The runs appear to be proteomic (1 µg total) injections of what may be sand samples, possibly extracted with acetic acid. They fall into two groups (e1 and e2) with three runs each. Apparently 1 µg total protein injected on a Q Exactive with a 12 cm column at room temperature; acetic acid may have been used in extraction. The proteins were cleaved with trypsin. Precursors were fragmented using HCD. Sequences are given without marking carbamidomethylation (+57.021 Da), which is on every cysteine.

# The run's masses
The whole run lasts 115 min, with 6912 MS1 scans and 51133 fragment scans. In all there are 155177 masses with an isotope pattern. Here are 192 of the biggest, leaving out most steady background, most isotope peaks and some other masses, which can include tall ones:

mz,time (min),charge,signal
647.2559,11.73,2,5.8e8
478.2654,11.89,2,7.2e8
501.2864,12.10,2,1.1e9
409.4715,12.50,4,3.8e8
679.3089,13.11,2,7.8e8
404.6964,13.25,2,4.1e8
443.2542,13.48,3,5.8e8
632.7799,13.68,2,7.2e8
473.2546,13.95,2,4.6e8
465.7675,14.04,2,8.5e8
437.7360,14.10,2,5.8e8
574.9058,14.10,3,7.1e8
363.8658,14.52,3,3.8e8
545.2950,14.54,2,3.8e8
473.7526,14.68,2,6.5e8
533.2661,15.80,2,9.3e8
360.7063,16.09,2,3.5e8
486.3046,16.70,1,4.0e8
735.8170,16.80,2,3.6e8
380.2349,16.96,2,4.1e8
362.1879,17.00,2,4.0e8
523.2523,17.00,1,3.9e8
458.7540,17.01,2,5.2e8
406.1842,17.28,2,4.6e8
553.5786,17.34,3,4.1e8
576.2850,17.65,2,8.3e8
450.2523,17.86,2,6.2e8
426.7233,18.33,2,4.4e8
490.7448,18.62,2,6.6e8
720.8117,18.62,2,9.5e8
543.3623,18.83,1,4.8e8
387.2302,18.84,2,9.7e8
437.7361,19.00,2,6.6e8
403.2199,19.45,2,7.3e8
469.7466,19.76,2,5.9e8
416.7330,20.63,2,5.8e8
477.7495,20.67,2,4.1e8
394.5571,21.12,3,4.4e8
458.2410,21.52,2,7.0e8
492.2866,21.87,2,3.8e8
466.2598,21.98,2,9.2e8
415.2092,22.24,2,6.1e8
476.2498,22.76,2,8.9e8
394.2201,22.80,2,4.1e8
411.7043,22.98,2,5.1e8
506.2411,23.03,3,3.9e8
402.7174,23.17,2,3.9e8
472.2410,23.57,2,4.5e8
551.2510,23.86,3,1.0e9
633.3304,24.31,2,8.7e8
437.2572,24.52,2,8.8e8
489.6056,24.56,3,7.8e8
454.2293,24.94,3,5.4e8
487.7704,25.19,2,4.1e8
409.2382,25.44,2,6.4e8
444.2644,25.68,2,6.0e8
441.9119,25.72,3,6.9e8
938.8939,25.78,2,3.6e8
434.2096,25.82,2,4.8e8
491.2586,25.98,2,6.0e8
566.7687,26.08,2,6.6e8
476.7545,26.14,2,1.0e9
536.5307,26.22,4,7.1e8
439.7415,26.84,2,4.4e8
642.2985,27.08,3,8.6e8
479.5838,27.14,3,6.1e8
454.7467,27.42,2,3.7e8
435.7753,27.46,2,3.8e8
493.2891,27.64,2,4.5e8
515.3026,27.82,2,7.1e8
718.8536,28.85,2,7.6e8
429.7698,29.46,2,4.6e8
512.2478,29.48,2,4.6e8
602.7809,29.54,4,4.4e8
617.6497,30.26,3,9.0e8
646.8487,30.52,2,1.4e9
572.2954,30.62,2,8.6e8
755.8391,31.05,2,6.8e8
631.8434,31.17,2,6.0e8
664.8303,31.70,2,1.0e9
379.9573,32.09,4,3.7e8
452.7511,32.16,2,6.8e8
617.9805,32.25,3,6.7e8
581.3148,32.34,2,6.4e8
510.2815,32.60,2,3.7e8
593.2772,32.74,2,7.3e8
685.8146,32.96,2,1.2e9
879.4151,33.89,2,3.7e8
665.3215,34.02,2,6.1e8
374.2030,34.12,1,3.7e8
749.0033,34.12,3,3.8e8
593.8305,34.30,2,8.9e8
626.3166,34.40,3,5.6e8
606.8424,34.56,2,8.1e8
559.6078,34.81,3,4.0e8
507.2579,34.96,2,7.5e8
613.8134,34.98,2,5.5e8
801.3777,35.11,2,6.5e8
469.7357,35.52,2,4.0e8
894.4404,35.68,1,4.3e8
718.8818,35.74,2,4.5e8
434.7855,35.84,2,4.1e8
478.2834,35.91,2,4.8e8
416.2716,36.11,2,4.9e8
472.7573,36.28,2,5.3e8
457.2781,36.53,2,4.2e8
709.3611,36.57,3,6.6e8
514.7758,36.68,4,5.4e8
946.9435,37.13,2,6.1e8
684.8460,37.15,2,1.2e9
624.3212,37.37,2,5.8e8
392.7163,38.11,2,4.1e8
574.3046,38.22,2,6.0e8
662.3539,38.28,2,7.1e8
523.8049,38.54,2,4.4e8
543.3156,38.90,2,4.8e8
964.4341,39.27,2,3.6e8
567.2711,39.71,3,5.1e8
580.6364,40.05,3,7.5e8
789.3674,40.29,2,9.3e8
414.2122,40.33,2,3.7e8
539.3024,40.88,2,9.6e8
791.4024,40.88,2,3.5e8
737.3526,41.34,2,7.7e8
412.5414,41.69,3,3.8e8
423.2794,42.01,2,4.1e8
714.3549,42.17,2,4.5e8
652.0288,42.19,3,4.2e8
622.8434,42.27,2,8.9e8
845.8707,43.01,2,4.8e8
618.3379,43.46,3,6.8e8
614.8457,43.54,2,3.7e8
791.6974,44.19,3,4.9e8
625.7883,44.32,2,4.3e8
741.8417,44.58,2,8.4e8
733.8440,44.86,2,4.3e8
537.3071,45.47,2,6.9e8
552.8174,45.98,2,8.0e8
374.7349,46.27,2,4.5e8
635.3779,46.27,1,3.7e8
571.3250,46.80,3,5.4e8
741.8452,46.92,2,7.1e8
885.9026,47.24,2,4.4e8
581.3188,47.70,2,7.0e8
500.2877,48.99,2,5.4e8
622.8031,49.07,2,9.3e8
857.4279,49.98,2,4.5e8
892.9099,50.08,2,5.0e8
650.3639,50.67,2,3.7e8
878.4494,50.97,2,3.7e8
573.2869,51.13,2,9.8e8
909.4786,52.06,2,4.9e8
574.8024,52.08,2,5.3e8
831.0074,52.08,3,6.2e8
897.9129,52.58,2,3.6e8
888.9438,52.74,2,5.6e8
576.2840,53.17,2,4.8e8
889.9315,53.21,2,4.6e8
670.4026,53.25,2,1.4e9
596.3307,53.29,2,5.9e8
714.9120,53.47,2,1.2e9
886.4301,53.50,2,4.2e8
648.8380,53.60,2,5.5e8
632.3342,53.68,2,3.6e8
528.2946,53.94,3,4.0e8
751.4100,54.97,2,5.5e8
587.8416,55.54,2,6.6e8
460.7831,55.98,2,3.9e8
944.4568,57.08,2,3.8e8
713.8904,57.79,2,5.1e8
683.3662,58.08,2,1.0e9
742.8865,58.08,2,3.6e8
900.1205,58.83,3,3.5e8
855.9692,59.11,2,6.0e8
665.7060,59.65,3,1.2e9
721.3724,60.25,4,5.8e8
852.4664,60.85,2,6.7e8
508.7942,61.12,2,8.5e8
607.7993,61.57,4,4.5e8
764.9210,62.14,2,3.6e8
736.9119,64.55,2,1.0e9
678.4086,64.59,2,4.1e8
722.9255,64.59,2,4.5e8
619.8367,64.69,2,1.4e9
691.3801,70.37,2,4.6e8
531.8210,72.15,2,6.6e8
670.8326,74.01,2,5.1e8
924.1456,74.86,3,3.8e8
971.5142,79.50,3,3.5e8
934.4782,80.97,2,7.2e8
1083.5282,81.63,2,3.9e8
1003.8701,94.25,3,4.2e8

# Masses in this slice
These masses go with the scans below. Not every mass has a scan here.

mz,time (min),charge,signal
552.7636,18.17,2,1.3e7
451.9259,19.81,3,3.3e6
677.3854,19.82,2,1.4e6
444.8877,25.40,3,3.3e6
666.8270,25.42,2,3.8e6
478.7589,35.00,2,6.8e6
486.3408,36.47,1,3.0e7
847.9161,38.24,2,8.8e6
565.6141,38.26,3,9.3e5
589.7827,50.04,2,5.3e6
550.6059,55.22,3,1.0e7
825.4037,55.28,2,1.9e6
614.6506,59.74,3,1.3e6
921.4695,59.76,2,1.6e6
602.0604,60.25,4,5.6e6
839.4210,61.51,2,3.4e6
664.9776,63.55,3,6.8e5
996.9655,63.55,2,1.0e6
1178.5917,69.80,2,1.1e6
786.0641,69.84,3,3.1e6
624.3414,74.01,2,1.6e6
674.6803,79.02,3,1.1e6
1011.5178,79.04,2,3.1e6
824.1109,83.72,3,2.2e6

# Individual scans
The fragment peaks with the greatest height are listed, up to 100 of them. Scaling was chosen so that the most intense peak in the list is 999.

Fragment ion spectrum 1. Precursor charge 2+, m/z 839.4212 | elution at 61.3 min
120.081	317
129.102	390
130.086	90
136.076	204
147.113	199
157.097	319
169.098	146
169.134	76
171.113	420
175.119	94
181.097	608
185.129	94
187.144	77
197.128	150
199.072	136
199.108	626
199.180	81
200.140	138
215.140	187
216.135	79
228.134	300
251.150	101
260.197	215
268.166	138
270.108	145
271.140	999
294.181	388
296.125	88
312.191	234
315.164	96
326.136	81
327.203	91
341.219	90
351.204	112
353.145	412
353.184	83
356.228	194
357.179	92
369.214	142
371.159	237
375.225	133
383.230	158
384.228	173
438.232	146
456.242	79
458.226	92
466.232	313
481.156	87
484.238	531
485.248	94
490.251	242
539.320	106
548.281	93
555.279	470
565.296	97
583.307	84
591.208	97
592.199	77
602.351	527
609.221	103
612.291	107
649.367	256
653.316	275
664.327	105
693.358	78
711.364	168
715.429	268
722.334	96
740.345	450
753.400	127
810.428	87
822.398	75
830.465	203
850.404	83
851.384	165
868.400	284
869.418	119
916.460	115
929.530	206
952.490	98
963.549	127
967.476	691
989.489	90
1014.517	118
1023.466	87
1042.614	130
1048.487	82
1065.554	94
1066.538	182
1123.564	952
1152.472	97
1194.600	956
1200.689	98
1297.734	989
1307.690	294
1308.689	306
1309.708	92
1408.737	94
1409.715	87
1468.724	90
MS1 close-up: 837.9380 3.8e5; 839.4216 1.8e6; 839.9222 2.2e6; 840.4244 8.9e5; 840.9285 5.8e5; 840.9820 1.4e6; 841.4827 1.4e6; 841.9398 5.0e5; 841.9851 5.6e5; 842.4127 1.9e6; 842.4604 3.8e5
Best match: GDPTLAGVVQSYDDLK (confidence 99%)
Annotated peaks: 147.113 = y1; 260.197 = y2; 375.225 = y3; 490.251 = y4; 653.316 = y5; 740.345 = y6; 868.400 = y7; 967.476 = y8; 1066.538 = y9; 1123.564 = y10; 1194.600 = y11; 1307.690 = y12; 1408.737 = y13; 753.400 = y14++; 270.108 = b3; 371.159 = b4; 484.238 = b5; 555.279 = b6; 612.291 = b7; 711.364 = b8; 810.428 = b9; 129.102 = y1-H2O; 130.086 = y1-NH3; 722.334 = y6-H2O; 850.404 = y7-H2O; 851.384 = y7-NH3; 353.145 = b4-H2O; 466.232 = b5-H2O; 693.358 = b8-H2O; 456.242 = a5; 228.134 = internal AGV; 294.181 = internal PTL-H2O; 312.191 = internal PTL; 315.164 = internal VQS; 327.203 = internal VVQ; 341.219 = internal LAGV; 383.230 = internal PTLA; 481.156 = internal SYDD; 539.320 = internal PTLAGV; 136.076 = Y immonium; 1308.689 = y12 isotope

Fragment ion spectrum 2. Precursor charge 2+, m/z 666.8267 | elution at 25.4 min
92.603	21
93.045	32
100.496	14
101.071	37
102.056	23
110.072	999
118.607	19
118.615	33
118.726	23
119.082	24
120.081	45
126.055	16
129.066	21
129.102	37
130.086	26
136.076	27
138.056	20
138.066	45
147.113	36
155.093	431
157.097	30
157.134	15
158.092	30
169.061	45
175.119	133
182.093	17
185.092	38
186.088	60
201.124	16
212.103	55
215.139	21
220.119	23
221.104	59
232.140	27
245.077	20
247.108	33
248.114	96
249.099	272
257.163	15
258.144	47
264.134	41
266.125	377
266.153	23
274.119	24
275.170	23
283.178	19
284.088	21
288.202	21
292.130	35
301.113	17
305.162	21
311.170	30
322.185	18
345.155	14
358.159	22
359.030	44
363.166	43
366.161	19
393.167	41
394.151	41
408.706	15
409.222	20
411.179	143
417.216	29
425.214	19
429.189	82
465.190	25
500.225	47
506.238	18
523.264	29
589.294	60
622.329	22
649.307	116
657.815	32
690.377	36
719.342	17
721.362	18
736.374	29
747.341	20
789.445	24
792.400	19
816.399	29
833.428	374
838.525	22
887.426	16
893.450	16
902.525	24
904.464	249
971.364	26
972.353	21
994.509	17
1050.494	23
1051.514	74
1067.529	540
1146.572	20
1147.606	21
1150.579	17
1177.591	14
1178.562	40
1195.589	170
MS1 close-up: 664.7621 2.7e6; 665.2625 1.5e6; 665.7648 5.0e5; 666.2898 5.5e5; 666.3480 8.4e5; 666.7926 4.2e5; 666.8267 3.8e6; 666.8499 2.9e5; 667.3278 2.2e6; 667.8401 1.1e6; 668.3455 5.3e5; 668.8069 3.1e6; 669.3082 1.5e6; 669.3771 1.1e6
Best match: HQYAPNVNSFR (confidence 99%)
Annotated peaks: 175.119 = y1; 322.185 = y2; 409.222 = y3; 523.264 = y4; 622.329 = y5; 736.374 = y6; 833.428 = y7; 417.216 = y7++; 904.464 = y8; 1067.529 = y9; 1195.589 = y10; 266.125 = b2; 429.189 = b3; 500.225 = b4; 506.238 = b9++; 158.092 = y1-NH3; 305.162 = y2-NH3; 719.342 = y6-NH3; 816.399 = y7-NH3; 408.706 = y7-NH3++; 1050.494 = y9-NH3; 1178.562 = y10-NH3; 589.294 = y10-H2O++; 248.114 = b2-H2O; 249.099 = b2-NH3; 411.179 = b3-H2O; 657.815 = precursor-H2O++; 212.103 = internal PN; 264.134 = internal QY-CO; 292.130 = internal QY; 311.170 = internal PNV; 363.166 = internal QYA; 425.214 = internal PNVN; 101.071 = Q immonium; 110.072 = H immonium; 120.081 = F immonium; 136.076 = Y immonium

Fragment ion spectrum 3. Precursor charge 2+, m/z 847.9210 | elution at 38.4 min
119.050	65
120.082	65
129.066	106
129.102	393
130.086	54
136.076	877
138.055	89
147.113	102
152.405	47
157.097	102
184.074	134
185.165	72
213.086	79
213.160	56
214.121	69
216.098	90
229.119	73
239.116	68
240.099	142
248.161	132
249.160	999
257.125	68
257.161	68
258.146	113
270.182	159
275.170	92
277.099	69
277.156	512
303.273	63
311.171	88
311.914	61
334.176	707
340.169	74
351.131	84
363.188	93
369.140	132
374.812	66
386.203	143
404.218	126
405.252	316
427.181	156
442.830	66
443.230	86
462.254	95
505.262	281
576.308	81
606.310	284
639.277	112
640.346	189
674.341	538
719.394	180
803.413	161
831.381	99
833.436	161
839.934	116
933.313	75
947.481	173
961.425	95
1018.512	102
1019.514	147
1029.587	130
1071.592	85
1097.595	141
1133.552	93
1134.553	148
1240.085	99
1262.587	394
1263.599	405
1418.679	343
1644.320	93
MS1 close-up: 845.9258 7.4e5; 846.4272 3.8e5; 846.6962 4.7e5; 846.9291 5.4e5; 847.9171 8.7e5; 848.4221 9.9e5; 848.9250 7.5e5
Best match: YLGVEDANNLTTEQK (confidence 99%)
Annotated peaks: 147.113 = y1; 275.170 = y2; 404.218 = y3; 505.262 = y4; 606.310 = y5; 719.394 = y6; 833.436 = y7; 947.481 = y8; 1018.512 = y9; 1133.552 = y10; 1262.587 = y11; 1418.679 = y13; 277.156 = b2; 334.176 = b3; 129.102 = y1-H2O; 130.086 = y1-NH3; 257.161 = y2-H2O; 258.146 = y2-NH3; 386.203 = y3-H2O; 249.160 = a2; 157.097 = internal GV; 229.119 = internal VE; 270.182 = internal LGV; 136.076 = Y immonium; 1263.599 = y11 isotope

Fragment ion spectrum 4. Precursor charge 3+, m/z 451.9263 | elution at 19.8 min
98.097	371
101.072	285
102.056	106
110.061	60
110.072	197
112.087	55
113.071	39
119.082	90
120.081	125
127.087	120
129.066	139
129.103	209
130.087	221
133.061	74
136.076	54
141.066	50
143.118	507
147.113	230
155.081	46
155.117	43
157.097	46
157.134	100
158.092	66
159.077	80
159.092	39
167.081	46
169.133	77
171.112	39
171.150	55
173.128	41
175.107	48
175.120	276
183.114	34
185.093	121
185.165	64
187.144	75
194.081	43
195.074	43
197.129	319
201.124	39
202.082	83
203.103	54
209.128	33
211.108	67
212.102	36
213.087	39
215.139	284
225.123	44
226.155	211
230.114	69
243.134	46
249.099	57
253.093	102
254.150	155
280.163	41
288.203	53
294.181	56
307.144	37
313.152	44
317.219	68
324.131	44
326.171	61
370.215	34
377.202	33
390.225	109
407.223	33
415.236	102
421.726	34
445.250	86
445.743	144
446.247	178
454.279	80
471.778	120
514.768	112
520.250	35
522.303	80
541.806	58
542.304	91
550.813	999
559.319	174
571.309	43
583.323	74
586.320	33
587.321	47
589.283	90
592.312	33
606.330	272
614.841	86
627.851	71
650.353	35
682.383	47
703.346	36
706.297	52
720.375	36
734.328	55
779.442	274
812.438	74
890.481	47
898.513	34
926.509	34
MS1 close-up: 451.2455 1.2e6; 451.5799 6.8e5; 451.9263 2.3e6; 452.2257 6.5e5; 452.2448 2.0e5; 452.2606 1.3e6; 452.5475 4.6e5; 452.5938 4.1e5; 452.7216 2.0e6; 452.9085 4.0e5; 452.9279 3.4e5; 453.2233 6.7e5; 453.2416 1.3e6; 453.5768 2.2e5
Best match: VTPNLNRSLSPR (confidence 90%)
Annotated peaks: 175.120 = y1; 559.319 = y5; 280.163 = y5++; 415.236 = y7++; 471.778 = y8++; 627.851 = y11++; 201.124 = b2; 541.806 = b10++; 158.092 = y1-NH3; 454.279 = y4-H2O; 812.438 = y7-NH3; 183.114 = b2-H2O; 173.128 = a2; 446.247 = precursor-NH3+++; 112.087 = R-NH3 immonium

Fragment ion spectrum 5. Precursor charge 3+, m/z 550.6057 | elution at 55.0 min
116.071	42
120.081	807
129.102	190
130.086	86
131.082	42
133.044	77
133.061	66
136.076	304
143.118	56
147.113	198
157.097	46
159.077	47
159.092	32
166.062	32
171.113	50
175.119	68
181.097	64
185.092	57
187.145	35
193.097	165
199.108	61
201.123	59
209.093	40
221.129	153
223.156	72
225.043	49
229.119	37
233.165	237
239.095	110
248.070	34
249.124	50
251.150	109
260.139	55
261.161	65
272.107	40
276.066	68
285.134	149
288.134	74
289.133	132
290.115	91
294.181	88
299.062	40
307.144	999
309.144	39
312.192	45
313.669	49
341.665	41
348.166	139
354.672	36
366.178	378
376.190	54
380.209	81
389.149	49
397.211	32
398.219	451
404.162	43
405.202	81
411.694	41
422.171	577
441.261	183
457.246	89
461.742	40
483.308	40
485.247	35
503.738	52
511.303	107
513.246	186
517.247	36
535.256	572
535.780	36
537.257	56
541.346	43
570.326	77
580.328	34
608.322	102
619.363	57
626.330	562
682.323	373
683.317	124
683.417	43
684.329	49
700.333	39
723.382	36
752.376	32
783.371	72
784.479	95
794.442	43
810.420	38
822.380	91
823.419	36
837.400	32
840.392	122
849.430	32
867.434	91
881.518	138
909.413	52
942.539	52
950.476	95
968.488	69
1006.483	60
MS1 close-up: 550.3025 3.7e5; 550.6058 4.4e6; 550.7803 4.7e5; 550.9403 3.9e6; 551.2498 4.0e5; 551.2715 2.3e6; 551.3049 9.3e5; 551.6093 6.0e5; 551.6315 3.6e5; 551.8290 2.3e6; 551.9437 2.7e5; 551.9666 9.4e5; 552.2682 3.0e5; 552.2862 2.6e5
Best match: LFHLDPSGTFIDCK (confidence 99%)
Annotated peaks: 147.113 = y1; 307.144 = y2; 422.171 = y3; 535.256 = y4; 682.323 = y5; 341.665 = y5++; 783.371 = y6; 840.392 = y7; 261.161 = b2; 398.219 = b3; 511.303 = b4; 626.330 = b5; 313.669 = b5++; 723.382 = b6; 810.420 = b7; 867.434 = b8; 968.488 = b9; 129.102 = y1-H2O; 130.086 = y1-NH3; 289.133 = y2-H2O; 290.115 = y2-NH3; 404.162 = y3-H2O; 517.247 = y4-H2O; 822.380 = y7-H2O; 411.694 = y7-H2O++; 909.413 = y8-H2O; 503.738 = y9-H2O++; 380.209 = b3-H2O; 608.322 = b5-H2O; 849.430 = b8-H2O; 950.476 = b9-H2O; 233.165 = a2; 483.308 = a4; 131.082 = internal GT-CO; 157.097 = internal PS-CO; 159.077 = internal GT; 185.092 = internal PS; 201.123 = internal LD-CO; 221.129 = internal TF-CO; 223.156 = internal HL-CO; 229.119 = internal LD; 248.070 = internal DC-CO; 249.124 = internal TF; 251.150 = internal HL; 276.066 = internal DC; 285.134 = internal FH; 366.178 = internal HLD; 376.190 = internal FID; 389.149 = internal IDC; 513.246 = internal FHLD; 120.081 = F immonium; 133.044 = C(cam) immonium
Likely co-fragmented peptide: GYPTILYFK (2+), giving 294.181 = y2; 457.246 = y3; 570.326 = y4; 683.417 = y5; 881.518 = y7

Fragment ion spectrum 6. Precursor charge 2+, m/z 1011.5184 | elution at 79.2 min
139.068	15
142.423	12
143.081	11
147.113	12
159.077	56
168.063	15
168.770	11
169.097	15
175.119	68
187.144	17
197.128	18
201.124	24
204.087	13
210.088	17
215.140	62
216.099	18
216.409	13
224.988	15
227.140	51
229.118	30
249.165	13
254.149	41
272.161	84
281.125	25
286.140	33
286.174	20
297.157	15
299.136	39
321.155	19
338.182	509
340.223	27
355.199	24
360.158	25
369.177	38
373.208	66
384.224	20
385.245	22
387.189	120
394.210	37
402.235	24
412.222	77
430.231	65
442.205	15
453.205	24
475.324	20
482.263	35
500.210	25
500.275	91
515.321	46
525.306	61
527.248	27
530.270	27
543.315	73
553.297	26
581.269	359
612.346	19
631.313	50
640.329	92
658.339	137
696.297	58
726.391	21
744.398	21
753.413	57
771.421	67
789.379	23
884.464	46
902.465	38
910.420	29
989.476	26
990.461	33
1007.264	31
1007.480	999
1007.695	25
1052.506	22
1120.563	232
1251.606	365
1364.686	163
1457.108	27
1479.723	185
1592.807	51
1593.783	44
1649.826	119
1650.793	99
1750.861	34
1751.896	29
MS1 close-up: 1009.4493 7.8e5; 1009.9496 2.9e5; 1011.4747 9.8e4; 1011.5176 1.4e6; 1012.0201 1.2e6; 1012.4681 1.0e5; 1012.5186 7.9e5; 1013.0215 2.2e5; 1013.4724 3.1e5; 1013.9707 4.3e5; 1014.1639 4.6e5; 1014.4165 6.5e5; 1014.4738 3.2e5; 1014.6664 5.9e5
Best match: SALTGLDIMIPTLDGADYR (confidence 99%)
Annotated peaks: 175.119 = y1; 338.182 = y2; 453.205 = y3; 581.269 = y5; 696.297 = y6; 910.420 = y8; 1007.480 = y9; 1120.563 = y10; 1251.606 = y11; 1364.686 = y12; 1479.723 = y13; 1592.807 = y14; 1649.826 = y15; 1750.861 = y16; 159.077 = b2; 272.161 = b3; 373.208 = b4; 430.231 = b5; 543.315 = b6; 658.339 = b7; 771.421 = b8; 902.465 = b9; 321.155 = y2-NH3; 989.476 = y9-H2O; 990.461 = y9-NH3; 254.149 = b3-H2O; 355.199 = b4-H2O; 412.222 = b5-H2O; 525.306 = b6-H2O; 640.329 = b7-H2O; 753.413 = b8-H2O; 884.464 = b9-H2O; 402.235 = a5; 515.321 = a6; 187.144 = internal LT-CO; 197.128 = internal LT-H2O; 201.124 = internal LD-CO; 215.140 = internal LT; 229.118 = internal LD; 286.140 = internal GLD; 286.174 = internal ALT; 360.158 = internal DIM; 385.245 = internal LTGL; 387.189 = internal TGLD

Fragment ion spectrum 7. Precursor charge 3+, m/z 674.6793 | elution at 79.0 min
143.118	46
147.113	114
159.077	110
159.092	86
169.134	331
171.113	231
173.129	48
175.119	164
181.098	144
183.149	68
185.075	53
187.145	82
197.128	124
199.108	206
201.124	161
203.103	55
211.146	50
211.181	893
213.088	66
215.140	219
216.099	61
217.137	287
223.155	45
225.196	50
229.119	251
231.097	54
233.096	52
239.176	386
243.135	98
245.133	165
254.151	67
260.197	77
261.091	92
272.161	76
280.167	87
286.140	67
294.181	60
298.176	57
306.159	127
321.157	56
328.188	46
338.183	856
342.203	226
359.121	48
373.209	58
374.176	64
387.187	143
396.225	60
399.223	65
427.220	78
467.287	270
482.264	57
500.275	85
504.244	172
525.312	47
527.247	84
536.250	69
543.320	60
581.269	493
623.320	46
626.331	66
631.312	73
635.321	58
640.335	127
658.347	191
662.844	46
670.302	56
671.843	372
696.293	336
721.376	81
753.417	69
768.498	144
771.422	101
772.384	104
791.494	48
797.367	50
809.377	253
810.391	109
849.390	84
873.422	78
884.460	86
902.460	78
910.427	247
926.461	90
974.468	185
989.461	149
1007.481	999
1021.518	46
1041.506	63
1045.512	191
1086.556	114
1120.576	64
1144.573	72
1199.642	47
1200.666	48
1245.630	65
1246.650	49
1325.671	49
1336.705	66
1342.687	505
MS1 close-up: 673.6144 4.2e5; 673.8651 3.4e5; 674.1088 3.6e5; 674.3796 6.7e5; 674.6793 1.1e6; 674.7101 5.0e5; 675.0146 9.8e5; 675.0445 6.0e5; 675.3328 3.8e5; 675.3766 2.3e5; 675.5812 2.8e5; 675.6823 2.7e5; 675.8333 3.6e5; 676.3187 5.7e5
Same neutral mass as scan 6, at another charge and at about the same time. Shared peaks include scan 6's b8, b9, y1, y2, y5, y6, y8 and y9.
Best match: SALTGLDIMIPTLDGADYR (confidence 99%)
Annotated peaks: 175.119 = y1; 338.183 = y2; 581.269 = y5; 696.293 = y6; 809.377 = y7; 910.427 = y8; 1007.481 = y9; 504.244 = y9++; 159.077 = b2; 272.161 = b3; 373.209 = b4; 543.320 = b6; 658.347 = b7; 771.422 = b8; 902.460 = b9; 321.157 = y2-NH3; 989.461 = y9-H2O; 254.151 = b3-H2O; 640.335 = b7-H2O; 753.417 = b8-H2O; 884.460 = b9-H2O; 286.140 = internal GLD; 342.203 = internal LDI; 359.121 = internal DGAD; 387.187 = internal TGLD; 399.223 = internal GLDI; 427.220 = internal PTLD

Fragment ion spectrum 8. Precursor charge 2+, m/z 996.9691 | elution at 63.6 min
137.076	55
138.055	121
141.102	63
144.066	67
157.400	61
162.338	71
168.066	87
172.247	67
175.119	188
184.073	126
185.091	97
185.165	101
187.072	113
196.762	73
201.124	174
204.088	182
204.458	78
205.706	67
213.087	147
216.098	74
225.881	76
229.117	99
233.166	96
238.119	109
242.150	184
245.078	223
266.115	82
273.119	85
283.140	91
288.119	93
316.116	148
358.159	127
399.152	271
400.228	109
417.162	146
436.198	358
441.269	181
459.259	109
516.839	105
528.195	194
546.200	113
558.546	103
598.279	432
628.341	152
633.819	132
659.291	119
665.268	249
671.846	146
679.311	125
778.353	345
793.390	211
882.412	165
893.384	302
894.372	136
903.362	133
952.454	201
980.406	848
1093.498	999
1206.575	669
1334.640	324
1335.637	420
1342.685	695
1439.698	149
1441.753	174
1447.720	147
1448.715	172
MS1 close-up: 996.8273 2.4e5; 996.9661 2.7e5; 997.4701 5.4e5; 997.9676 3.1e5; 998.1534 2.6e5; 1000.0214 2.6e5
Best match: ETADELQLLSDLNDTCR (confidence 99%)
Annotated peaks: 175.119 = y1; 436.198 = y3; 665.268 = y5; 778.353 = y6; 893.384 = y7; 980.406 = y8; 1093.498 = y9; 1206.575 = y10; 1334.640 = y11; 1447.720 = y12; 417.162 = b4; 546.200 = b5; 659.291 = b6; 213.087 = b2-H2O; 399.152 = b4-H2O; 528.195 = b5-H2O; 187.072 = internal AD; 201.124 = internal LS; 229.117 = internal DL; 242.150 = internal LQ; 245.078 = internal DE; 288.119 = internal TAD; 316.116 = internal ADE; 358.159 = internal DEL; 1335.637 = y11 isotope; 1448.715 = y12 isotope

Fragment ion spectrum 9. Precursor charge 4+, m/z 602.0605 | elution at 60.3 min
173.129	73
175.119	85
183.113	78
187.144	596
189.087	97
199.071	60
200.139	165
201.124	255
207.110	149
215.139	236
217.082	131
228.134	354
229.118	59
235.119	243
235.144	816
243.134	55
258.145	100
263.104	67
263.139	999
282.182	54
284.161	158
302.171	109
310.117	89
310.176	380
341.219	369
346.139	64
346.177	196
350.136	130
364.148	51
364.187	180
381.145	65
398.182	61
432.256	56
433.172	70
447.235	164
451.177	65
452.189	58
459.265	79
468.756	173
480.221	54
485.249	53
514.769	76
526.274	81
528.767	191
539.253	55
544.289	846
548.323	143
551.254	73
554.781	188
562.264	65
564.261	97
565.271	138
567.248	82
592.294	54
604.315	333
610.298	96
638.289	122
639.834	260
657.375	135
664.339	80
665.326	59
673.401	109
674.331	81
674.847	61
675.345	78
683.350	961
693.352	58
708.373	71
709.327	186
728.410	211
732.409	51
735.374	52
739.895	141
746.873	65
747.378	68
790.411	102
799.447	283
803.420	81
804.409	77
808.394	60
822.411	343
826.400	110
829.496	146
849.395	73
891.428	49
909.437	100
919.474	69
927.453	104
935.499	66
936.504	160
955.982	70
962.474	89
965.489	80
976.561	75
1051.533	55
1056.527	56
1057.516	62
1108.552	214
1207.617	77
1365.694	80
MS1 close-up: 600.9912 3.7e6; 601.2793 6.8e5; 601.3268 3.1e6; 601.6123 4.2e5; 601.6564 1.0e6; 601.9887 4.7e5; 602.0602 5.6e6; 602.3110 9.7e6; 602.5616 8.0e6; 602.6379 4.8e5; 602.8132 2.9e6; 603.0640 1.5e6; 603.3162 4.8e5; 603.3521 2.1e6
Best match: YVTLSFDTISAVGDHAALPHYK (confidence 99%)
Annotated peaks: 310.176 = y2; 447.235 = y3; 544.289 = y4; 657.375 = y5; 728.410 = y6; 799.447 = y7; 936.504 = y8; 468.756 = y8++; 1051.533 = y9; 526.274 = y9++; 1108.552 = y10; 554.781 = y10++; 1207.617 = y11; 604.315 = y11++; 639.834 = y12++; 1365.694 = y13; 683.350 = y13++; 739.895 = y14++; 790.411 = y15++; 263.139 = b2; 364.187 = b3; 826.400 = b7; 927.453 = b8; 919.474 = y8-NH3; 955.982 = y18-H2O++; 346.177 = b3-H2O; 459.265 = b4-H2O; 808.394 = b7-H2O; 909.437 = b8-H2O; 235.144 = a2; 173.129 = internal VT-CO; 183.113 = internal VT-H2O; 187.144 = internal TL-CO; 189.087 = internal DT-CO; 199.071 = internal DT-H2O; 201.124 = internal VT; 215.139 = internal TL; 217.082 = internal DT; 228.134 = internal AVG; 235.119 = internal PH; 258.145 = internal SAV; 263.104 = internal FD; 282.182 = internal ALP; 284.161 = internal TLS-H2O; 302.171 = internal TLS; 310.117 = internal GDH; 346.139 = internal FDT-H2O; 350.136 = internal SFD; 364.148 = internal FDT; 398.182 = internal PHY

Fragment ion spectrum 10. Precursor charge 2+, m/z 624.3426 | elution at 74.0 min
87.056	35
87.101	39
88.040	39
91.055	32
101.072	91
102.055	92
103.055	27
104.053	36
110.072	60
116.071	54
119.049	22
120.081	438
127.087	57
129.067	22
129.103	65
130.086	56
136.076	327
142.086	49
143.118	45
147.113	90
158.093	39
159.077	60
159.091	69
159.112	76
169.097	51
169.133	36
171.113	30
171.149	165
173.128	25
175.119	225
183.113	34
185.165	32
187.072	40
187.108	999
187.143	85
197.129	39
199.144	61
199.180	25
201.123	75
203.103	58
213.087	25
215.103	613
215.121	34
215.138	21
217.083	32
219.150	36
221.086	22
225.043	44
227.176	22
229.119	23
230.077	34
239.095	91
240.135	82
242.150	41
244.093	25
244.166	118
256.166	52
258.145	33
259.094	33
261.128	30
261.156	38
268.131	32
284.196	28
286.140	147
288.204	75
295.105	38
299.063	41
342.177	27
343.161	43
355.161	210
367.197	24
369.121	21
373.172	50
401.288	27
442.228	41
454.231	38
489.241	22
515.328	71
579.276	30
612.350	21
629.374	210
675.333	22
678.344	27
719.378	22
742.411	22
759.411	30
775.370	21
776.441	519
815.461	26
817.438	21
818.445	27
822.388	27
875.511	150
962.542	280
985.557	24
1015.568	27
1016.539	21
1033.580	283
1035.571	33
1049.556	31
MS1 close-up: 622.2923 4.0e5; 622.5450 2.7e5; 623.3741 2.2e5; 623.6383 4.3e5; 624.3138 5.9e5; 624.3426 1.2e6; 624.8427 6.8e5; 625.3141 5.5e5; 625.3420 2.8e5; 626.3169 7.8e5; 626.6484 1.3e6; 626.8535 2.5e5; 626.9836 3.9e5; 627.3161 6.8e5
Best match: DVASVFNNLLR (confidence 99%)
Annotated peaks: 175.119 = y1; 288.204 = y2; 401.288 = y3; 515.328 = y4; 629.374 = y5; 776.441 = y6; 875.511 = y7; 962.542 = y8; 1033.580 = y9; 215.103 = b2; 286.140 = b3; 373.172 = b4; 158.093 = y1-NH3; 612.350 = y5-NH3; 759.411 = y6-NH3; 1015.568 = y9-H2O; 268.131 = b3-H2O; 355.161 = b4-H2O; 454.231 = b5-H2O; 88.040 = a1; 187.108 = a2; 258.145 = a3; 143.118 = internal VA-CO; 159.077 = internal AS; 171.113 = internal VA; 199.180 = internal LL-CO; 227.176 = internal LL; 342.177 = internal NNL; 87.056 = N immonium; 120.081 = F immonium

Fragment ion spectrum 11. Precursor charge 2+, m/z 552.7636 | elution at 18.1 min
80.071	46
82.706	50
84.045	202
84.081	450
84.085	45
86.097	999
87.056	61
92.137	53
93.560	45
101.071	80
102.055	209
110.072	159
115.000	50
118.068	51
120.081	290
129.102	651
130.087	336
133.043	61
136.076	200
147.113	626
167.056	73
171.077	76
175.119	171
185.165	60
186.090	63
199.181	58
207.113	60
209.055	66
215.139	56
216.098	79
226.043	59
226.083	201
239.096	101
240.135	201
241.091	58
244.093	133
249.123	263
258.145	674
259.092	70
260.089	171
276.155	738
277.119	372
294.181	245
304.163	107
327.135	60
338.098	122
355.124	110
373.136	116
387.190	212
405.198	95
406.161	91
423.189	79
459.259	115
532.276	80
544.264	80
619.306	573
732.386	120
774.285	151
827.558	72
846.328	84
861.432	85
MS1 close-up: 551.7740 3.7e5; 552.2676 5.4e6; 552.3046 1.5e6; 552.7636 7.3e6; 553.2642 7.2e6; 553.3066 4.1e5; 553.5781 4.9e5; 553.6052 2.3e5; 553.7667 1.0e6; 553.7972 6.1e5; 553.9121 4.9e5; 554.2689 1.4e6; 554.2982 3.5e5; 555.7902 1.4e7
Best match: ENEISVEER (confidence 99%)
Annotated peaks: 175.119 = y1; 304.163 = y2; 532.276 = y4; 619.306 = y5; 732.386 = y6; 861.432 = y7; 244.093 = b2; 373.136 = b3; 226.083 = b2-H2O; 355.124 = b3-H2O; 102.055 = a1; 216.098 = a2; 84.045 = E-H2O immonium; 86.097 = L/I immonium; 87.056 = N immonium

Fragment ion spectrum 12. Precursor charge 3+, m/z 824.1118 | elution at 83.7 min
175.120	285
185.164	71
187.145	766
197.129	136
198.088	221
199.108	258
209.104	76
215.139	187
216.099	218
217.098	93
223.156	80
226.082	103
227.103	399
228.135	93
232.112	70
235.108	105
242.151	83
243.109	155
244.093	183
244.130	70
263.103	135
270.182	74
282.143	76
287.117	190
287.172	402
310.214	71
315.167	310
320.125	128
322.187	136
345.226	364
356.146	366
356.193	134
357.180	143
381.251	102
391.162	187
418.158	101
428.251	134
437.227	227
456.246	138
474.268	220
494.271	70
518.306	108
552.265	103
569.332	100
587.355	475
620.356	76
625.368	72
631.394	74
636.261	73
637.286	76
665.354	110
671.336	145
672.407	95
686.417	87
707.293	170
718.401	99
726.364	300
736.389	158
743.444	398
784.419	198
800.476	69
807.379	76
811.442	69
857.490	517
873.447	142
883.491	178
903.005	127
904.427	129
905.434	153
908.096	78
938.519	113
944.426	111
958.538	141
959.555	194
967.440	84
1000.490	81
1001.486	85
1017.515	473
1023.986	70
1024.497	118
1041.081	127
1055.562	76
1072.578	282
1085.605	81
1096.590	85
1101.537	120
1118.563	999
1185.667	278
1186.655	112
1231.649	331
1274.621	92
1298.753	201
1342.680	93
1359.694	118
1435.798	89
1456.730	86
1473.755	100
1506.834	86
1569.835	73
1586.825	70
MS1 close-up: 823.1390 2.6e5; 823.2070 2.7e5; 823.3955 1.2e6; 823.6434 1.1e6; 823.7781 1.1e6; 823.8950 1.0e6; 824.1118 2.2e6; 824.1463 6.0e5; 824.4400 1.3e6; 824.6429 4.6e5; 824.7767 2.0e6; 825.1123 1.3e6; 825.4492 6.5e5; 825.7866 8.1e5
Best match: ASGVIDAGLVLNQLTCNGVLEGIR with an M+1 precursor (confidence 99%)
Annotated peaks: 175.120 = y1; 345.226 = y3; 474.268 = y4; 587.355 = y5; 686.417 = y6; 743.444 = y7; 857.490 = y8; 1017.515 = y9; 1118.563 = y10; 1231.649 = y11; 1359.694 = y12; 1473.755 = y13; 1586.825 = y14; 216.099 = b3; 315.167 = b4; 428.251 = b5; 671.336 = b8; 784.419 = b9; 883.491 = b10; 1000.490 = y9-NH3; 1101.537 = y10-NH3; 1342.680 = y12-NH3; 1456.730 = y13-NH3; 198.088 = b3-H2O; 1435.798 = b15-NH3; 287.172 = a4; 242.151 = internal AGL; 244.093 = internal DAG; 244.130 = internal SGV; 270.182 = internal GVI; 356.193 = internal LNQ; 357.180 = internal IDAG; 1001.486 = y9-NH3 isotope

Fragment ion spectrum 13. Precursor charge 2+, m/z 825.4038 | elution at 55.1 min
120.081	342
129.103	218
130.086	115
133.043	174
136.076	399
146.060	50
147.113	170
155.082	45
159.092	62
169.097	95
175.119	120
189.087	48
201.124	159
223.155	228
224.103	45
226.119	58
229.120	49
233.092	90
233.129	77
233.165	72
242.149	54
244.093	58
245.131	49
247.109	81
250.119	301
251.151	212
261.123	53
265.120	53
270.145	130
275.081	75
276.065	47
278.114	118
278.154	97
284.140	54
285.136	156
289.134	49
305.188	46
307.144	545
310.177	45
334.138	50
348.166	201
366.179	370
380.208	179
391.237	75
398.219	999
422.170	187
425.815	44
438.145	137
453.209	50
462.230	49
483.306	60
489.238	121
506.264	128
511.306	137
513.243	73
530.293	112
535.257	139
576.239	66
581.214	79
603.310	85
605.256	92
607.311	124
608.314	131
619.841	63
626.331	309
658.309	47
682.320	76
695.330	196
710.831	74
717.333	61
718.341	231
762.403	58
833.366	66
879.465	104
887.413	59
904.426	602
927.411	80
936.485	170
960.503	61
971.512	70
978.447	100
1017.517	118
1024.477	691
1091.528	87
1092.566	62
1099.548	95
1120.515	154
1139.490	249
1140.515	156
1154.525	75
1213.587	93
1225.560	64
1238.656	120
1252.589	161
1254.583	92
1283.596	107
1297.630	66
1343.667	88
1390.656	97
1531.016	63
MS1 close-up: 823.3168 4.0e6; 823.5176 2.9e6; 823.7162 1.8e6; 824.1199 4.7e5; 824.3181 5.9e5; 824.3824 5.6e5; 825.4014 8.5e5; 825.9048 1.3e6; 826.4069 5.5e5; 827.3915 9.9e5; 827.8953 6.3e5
Same neutral mass as scan 5, at another charge and at about the same time. Recurring here: scan 5's b3, b4, b5, y1, y2, y3, y4 and y5.
Best match: LFHLDPSGTFIDCK (confidence 99%)
Annotated peaks: 147.113 = y1; 307.144 = y2; 422.170 = y3; 535.257 = y4; 682.320 = y5; 1024.477 = y9; 1139.490 = y10; 1252.589 = y11; 695.330 = y12++; 398.219 = b3; 511.306 = b4; 626.331 = b5; 1343.667 = b12; 129.103 = y1-H2O; 130.086 = y1-NH3; 289.134 = y2-H2O; 380.208 = b3-H2O; 608.314 = b5-H2O; 233.165 = a2; 483.306 = a4; 366.179 = internal HLD; 513.243 = internal FHLD; 603.310 = internal PSGTFI; 120.081 = F immonium; 133.043 = C(cam) immonium

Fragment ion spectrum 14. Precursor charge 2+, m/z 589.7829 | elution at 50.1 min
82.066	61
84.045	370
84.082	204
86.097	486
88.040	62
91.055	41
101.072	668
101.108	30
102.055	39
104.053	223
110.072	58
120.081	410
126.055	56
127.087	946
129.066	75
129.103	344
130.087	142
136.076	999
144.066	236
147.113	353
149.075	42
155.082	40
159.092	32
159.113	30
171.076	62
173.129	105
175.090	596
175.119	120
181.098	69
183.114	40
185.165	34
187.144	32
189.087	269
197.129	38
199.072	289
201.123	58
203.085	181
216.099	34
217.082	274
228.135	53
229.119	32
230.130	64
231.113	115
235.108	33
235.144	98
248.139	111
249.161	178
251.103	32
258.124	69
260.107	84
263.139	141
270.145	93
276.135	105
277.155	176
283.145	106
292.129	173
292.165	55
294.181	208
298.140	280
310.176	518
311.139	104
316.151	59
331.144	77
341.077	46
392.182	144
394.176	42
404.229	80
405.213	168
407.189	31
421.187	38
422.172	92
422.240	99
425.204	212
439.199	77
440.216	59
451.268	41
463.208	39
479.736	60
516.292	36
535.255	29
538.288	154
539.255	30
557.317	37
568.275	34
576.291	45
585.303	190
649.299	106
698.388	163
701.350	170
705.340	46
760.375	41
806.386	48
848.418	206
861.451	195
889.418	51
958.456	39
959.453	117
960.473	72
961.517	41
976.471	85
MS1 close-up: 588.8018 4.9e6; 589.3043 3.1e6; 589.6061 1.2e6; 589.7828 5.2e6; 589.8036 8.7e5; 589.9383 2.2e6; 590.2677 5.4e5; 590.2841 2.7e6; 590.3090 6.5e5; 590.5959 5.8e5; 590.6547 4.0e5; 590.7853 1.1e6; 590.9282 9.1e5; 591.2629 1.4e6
Best match: AMQFYLDYK (confidence 99%)
Annotated peaks: 147.113 = y1; 310.176 = y2; 425.204 = y3; 538.288 = y4; 701.350 = y5; 848.418 = y6; 976.471 = y7; 203.085 = b2; 331.144 = b3; 129.103 = y1-H2O; 130.087 = y1-NH3; 292.165 = y2-H2O; 407.189 = y3-H2O; 959.453 = y7-NH3; 479.736 = y7-H2O++; 175.090 = a2; 392.182 = internal YLD; 439.199 = internal QFY; 539.255 = internal FYLD; 84.045 = Q-NH3 immonium; 84.082 = K-NH3 immonium; 86.097 = L/I immonium; 88.040 = D immonium; 101.072 = Q immonium; 101.108 = K immonium; 104.053 = M immonium; 120.081 = F immonium; 136.076 = Y immonium

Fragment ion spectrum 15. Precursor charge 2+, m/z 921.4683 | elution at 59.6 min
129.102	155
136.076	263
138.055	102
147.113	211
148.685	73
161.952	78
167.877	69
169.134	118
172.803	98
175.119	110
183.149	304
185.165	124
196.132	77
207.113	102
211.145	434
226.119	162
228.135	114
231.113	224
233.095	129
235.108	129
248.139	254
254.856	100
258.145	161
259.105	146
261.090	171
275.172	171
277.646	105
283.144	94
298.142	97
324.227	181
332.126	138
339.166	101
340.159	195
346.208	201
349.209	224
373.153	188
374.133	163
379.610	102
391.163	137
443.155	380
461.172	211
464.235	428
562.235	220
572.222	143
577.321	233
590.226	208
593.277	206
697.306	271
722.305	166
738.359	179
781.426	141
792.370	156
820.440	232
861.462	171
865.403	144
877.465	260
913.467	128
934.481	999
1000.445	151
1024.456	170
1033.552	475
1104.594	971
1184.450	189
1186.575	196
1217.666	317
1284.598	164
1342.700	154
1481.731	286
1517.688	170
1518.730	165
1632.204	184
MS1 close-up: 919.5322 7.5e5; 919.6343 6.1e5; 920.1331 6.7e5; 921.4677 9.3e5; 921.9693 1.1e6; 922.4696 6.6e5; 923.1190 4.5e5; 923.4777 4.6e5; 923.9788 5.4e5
Best match: QFDSFIAVGGGSVIDTTK (confidence 99%)
Annotated peaks: 147.113 = y1; 349.209 = y3; 464.235 = y4; 577.321 = y5; 820.440 = y8; 877.465 = y9; 934.481 = y10; 1033.552 = y11; 1104.594 = y12; 1217.666 = y13; 391.163 = b3; 129.102 = y1-H2O; 259.105 = b2-NH3; 373.153 = b3-H2O; 374.133 = b3-NH3; 461.172 = b4-NH3; 792.370 = b7-NH3; 248.139 = a2; 228.135 = internal AVG

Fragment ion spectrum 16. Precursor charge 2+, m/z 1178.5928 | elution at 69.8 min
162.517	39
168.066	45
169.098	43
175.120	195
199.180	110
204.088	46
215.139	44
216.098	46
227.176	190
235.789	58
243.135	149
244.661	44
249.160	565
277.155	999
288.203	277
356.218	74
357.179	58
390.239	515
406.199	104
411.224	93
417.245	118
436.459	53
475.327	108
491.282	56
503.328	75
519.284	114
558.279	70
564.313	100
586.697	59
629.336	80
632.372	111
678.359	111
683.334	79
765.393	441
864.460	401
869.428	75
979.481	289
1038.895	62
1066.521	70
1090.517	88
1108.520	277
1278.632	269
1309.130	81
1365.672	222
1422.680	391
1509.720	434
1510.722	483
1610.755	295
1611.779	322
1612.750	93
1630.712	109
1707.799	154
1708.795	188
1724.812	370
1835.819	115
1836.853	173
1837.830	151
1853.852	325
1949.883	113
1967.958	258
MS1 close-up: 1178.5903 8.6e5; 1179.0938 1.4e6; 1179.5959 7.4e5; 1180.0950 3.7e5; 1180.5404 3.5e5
Best match: YIILENTSGSVAEDVSNFEIR (confidence 99%)
Annotated peaks: 175.120 = y1; 288.203 = y2; 417.245 = y3; 564.313 = y4; 678.359 = y5; 765.393 = y6; 864.460 = y7; 979.481 = y8; 1108.520 = y9; 1278.632 = y11; 1365.672 = y12; 683.334 = y12++; 1422.680 = y13; 1509.720 = y14; 1610.755 = y15; 1724.812 = y16; 1853.852 = y17; 277.155 = b2; 390.239 = b3; 503.328 = b4; 632.372 = b5; 1090.517 = y9-H2O; 1707.799 = y16-NH3; 1835.819 = y17-H2O; 1836.853 = y17-NH3; 1949.883 = y18-NH3; 249.160 = a2; 475.327 = a4; 199.180 = internal II-CO; 215.139 = internal LE-CO; 216.098 = internal NT; 227.176 = internal II; 243.135 = internal LE; 356.218 = internal ILE; 357.179 = internal LEN; 1510.722 = y14 isotope; 1708.795 = y16-NH3 isotope

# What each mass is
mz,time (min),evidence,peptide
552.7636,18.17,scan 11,ENEISVEER
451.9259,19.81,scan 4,VTPNLNRSLSPR
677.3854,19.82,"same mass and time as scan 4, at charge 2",VTPNLNRSLSPR
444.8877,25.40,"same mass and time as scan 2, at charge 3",HQYAPNVNSFR
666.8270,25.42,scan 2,HQYAPNVNSFR
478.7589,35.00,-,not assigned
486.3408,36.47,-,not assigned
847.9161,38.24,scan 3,YLGVEDANNLTTEQK
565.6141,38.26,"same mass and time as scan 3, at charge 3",YLGVEDANNLTTEQK
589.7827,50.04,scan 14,AMQFYLDYK
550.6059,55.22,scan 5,LFHLDPSGTFIDCK
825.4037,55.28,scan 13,LFHLDPSGTFIDCK
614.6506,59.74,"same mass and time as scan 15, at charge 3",QFDSFIAVGGGSVIDTTK
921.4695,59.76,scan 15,QFDSFIAVGGGSVIDTTK
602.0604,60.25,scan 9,YVTLSFDTISAVGDHAALPHYK
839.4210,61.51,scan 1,GDPTLAGVVQSYDDLK
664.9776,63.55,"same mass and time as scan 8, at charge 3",ETADELQLLSDLNDTCR
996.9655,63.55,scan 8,ETADELQLLSDLNDTCR
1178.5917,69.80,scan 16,YIILENTSGSVAEDVSNFEIR
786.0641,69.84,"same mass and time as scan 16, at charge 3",YIILENTSGSVAEDVSNFEIR
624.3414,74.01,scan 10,DVASVFNNLLR
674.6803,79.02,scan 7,SALTGLDIMIPTLDGADYR
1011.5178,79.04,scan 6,SALTGLDIMIPTLDGADYR
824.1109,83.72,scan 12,ASGVIDAGLVLNQLTCNGVLEGIR with an M+1 precursor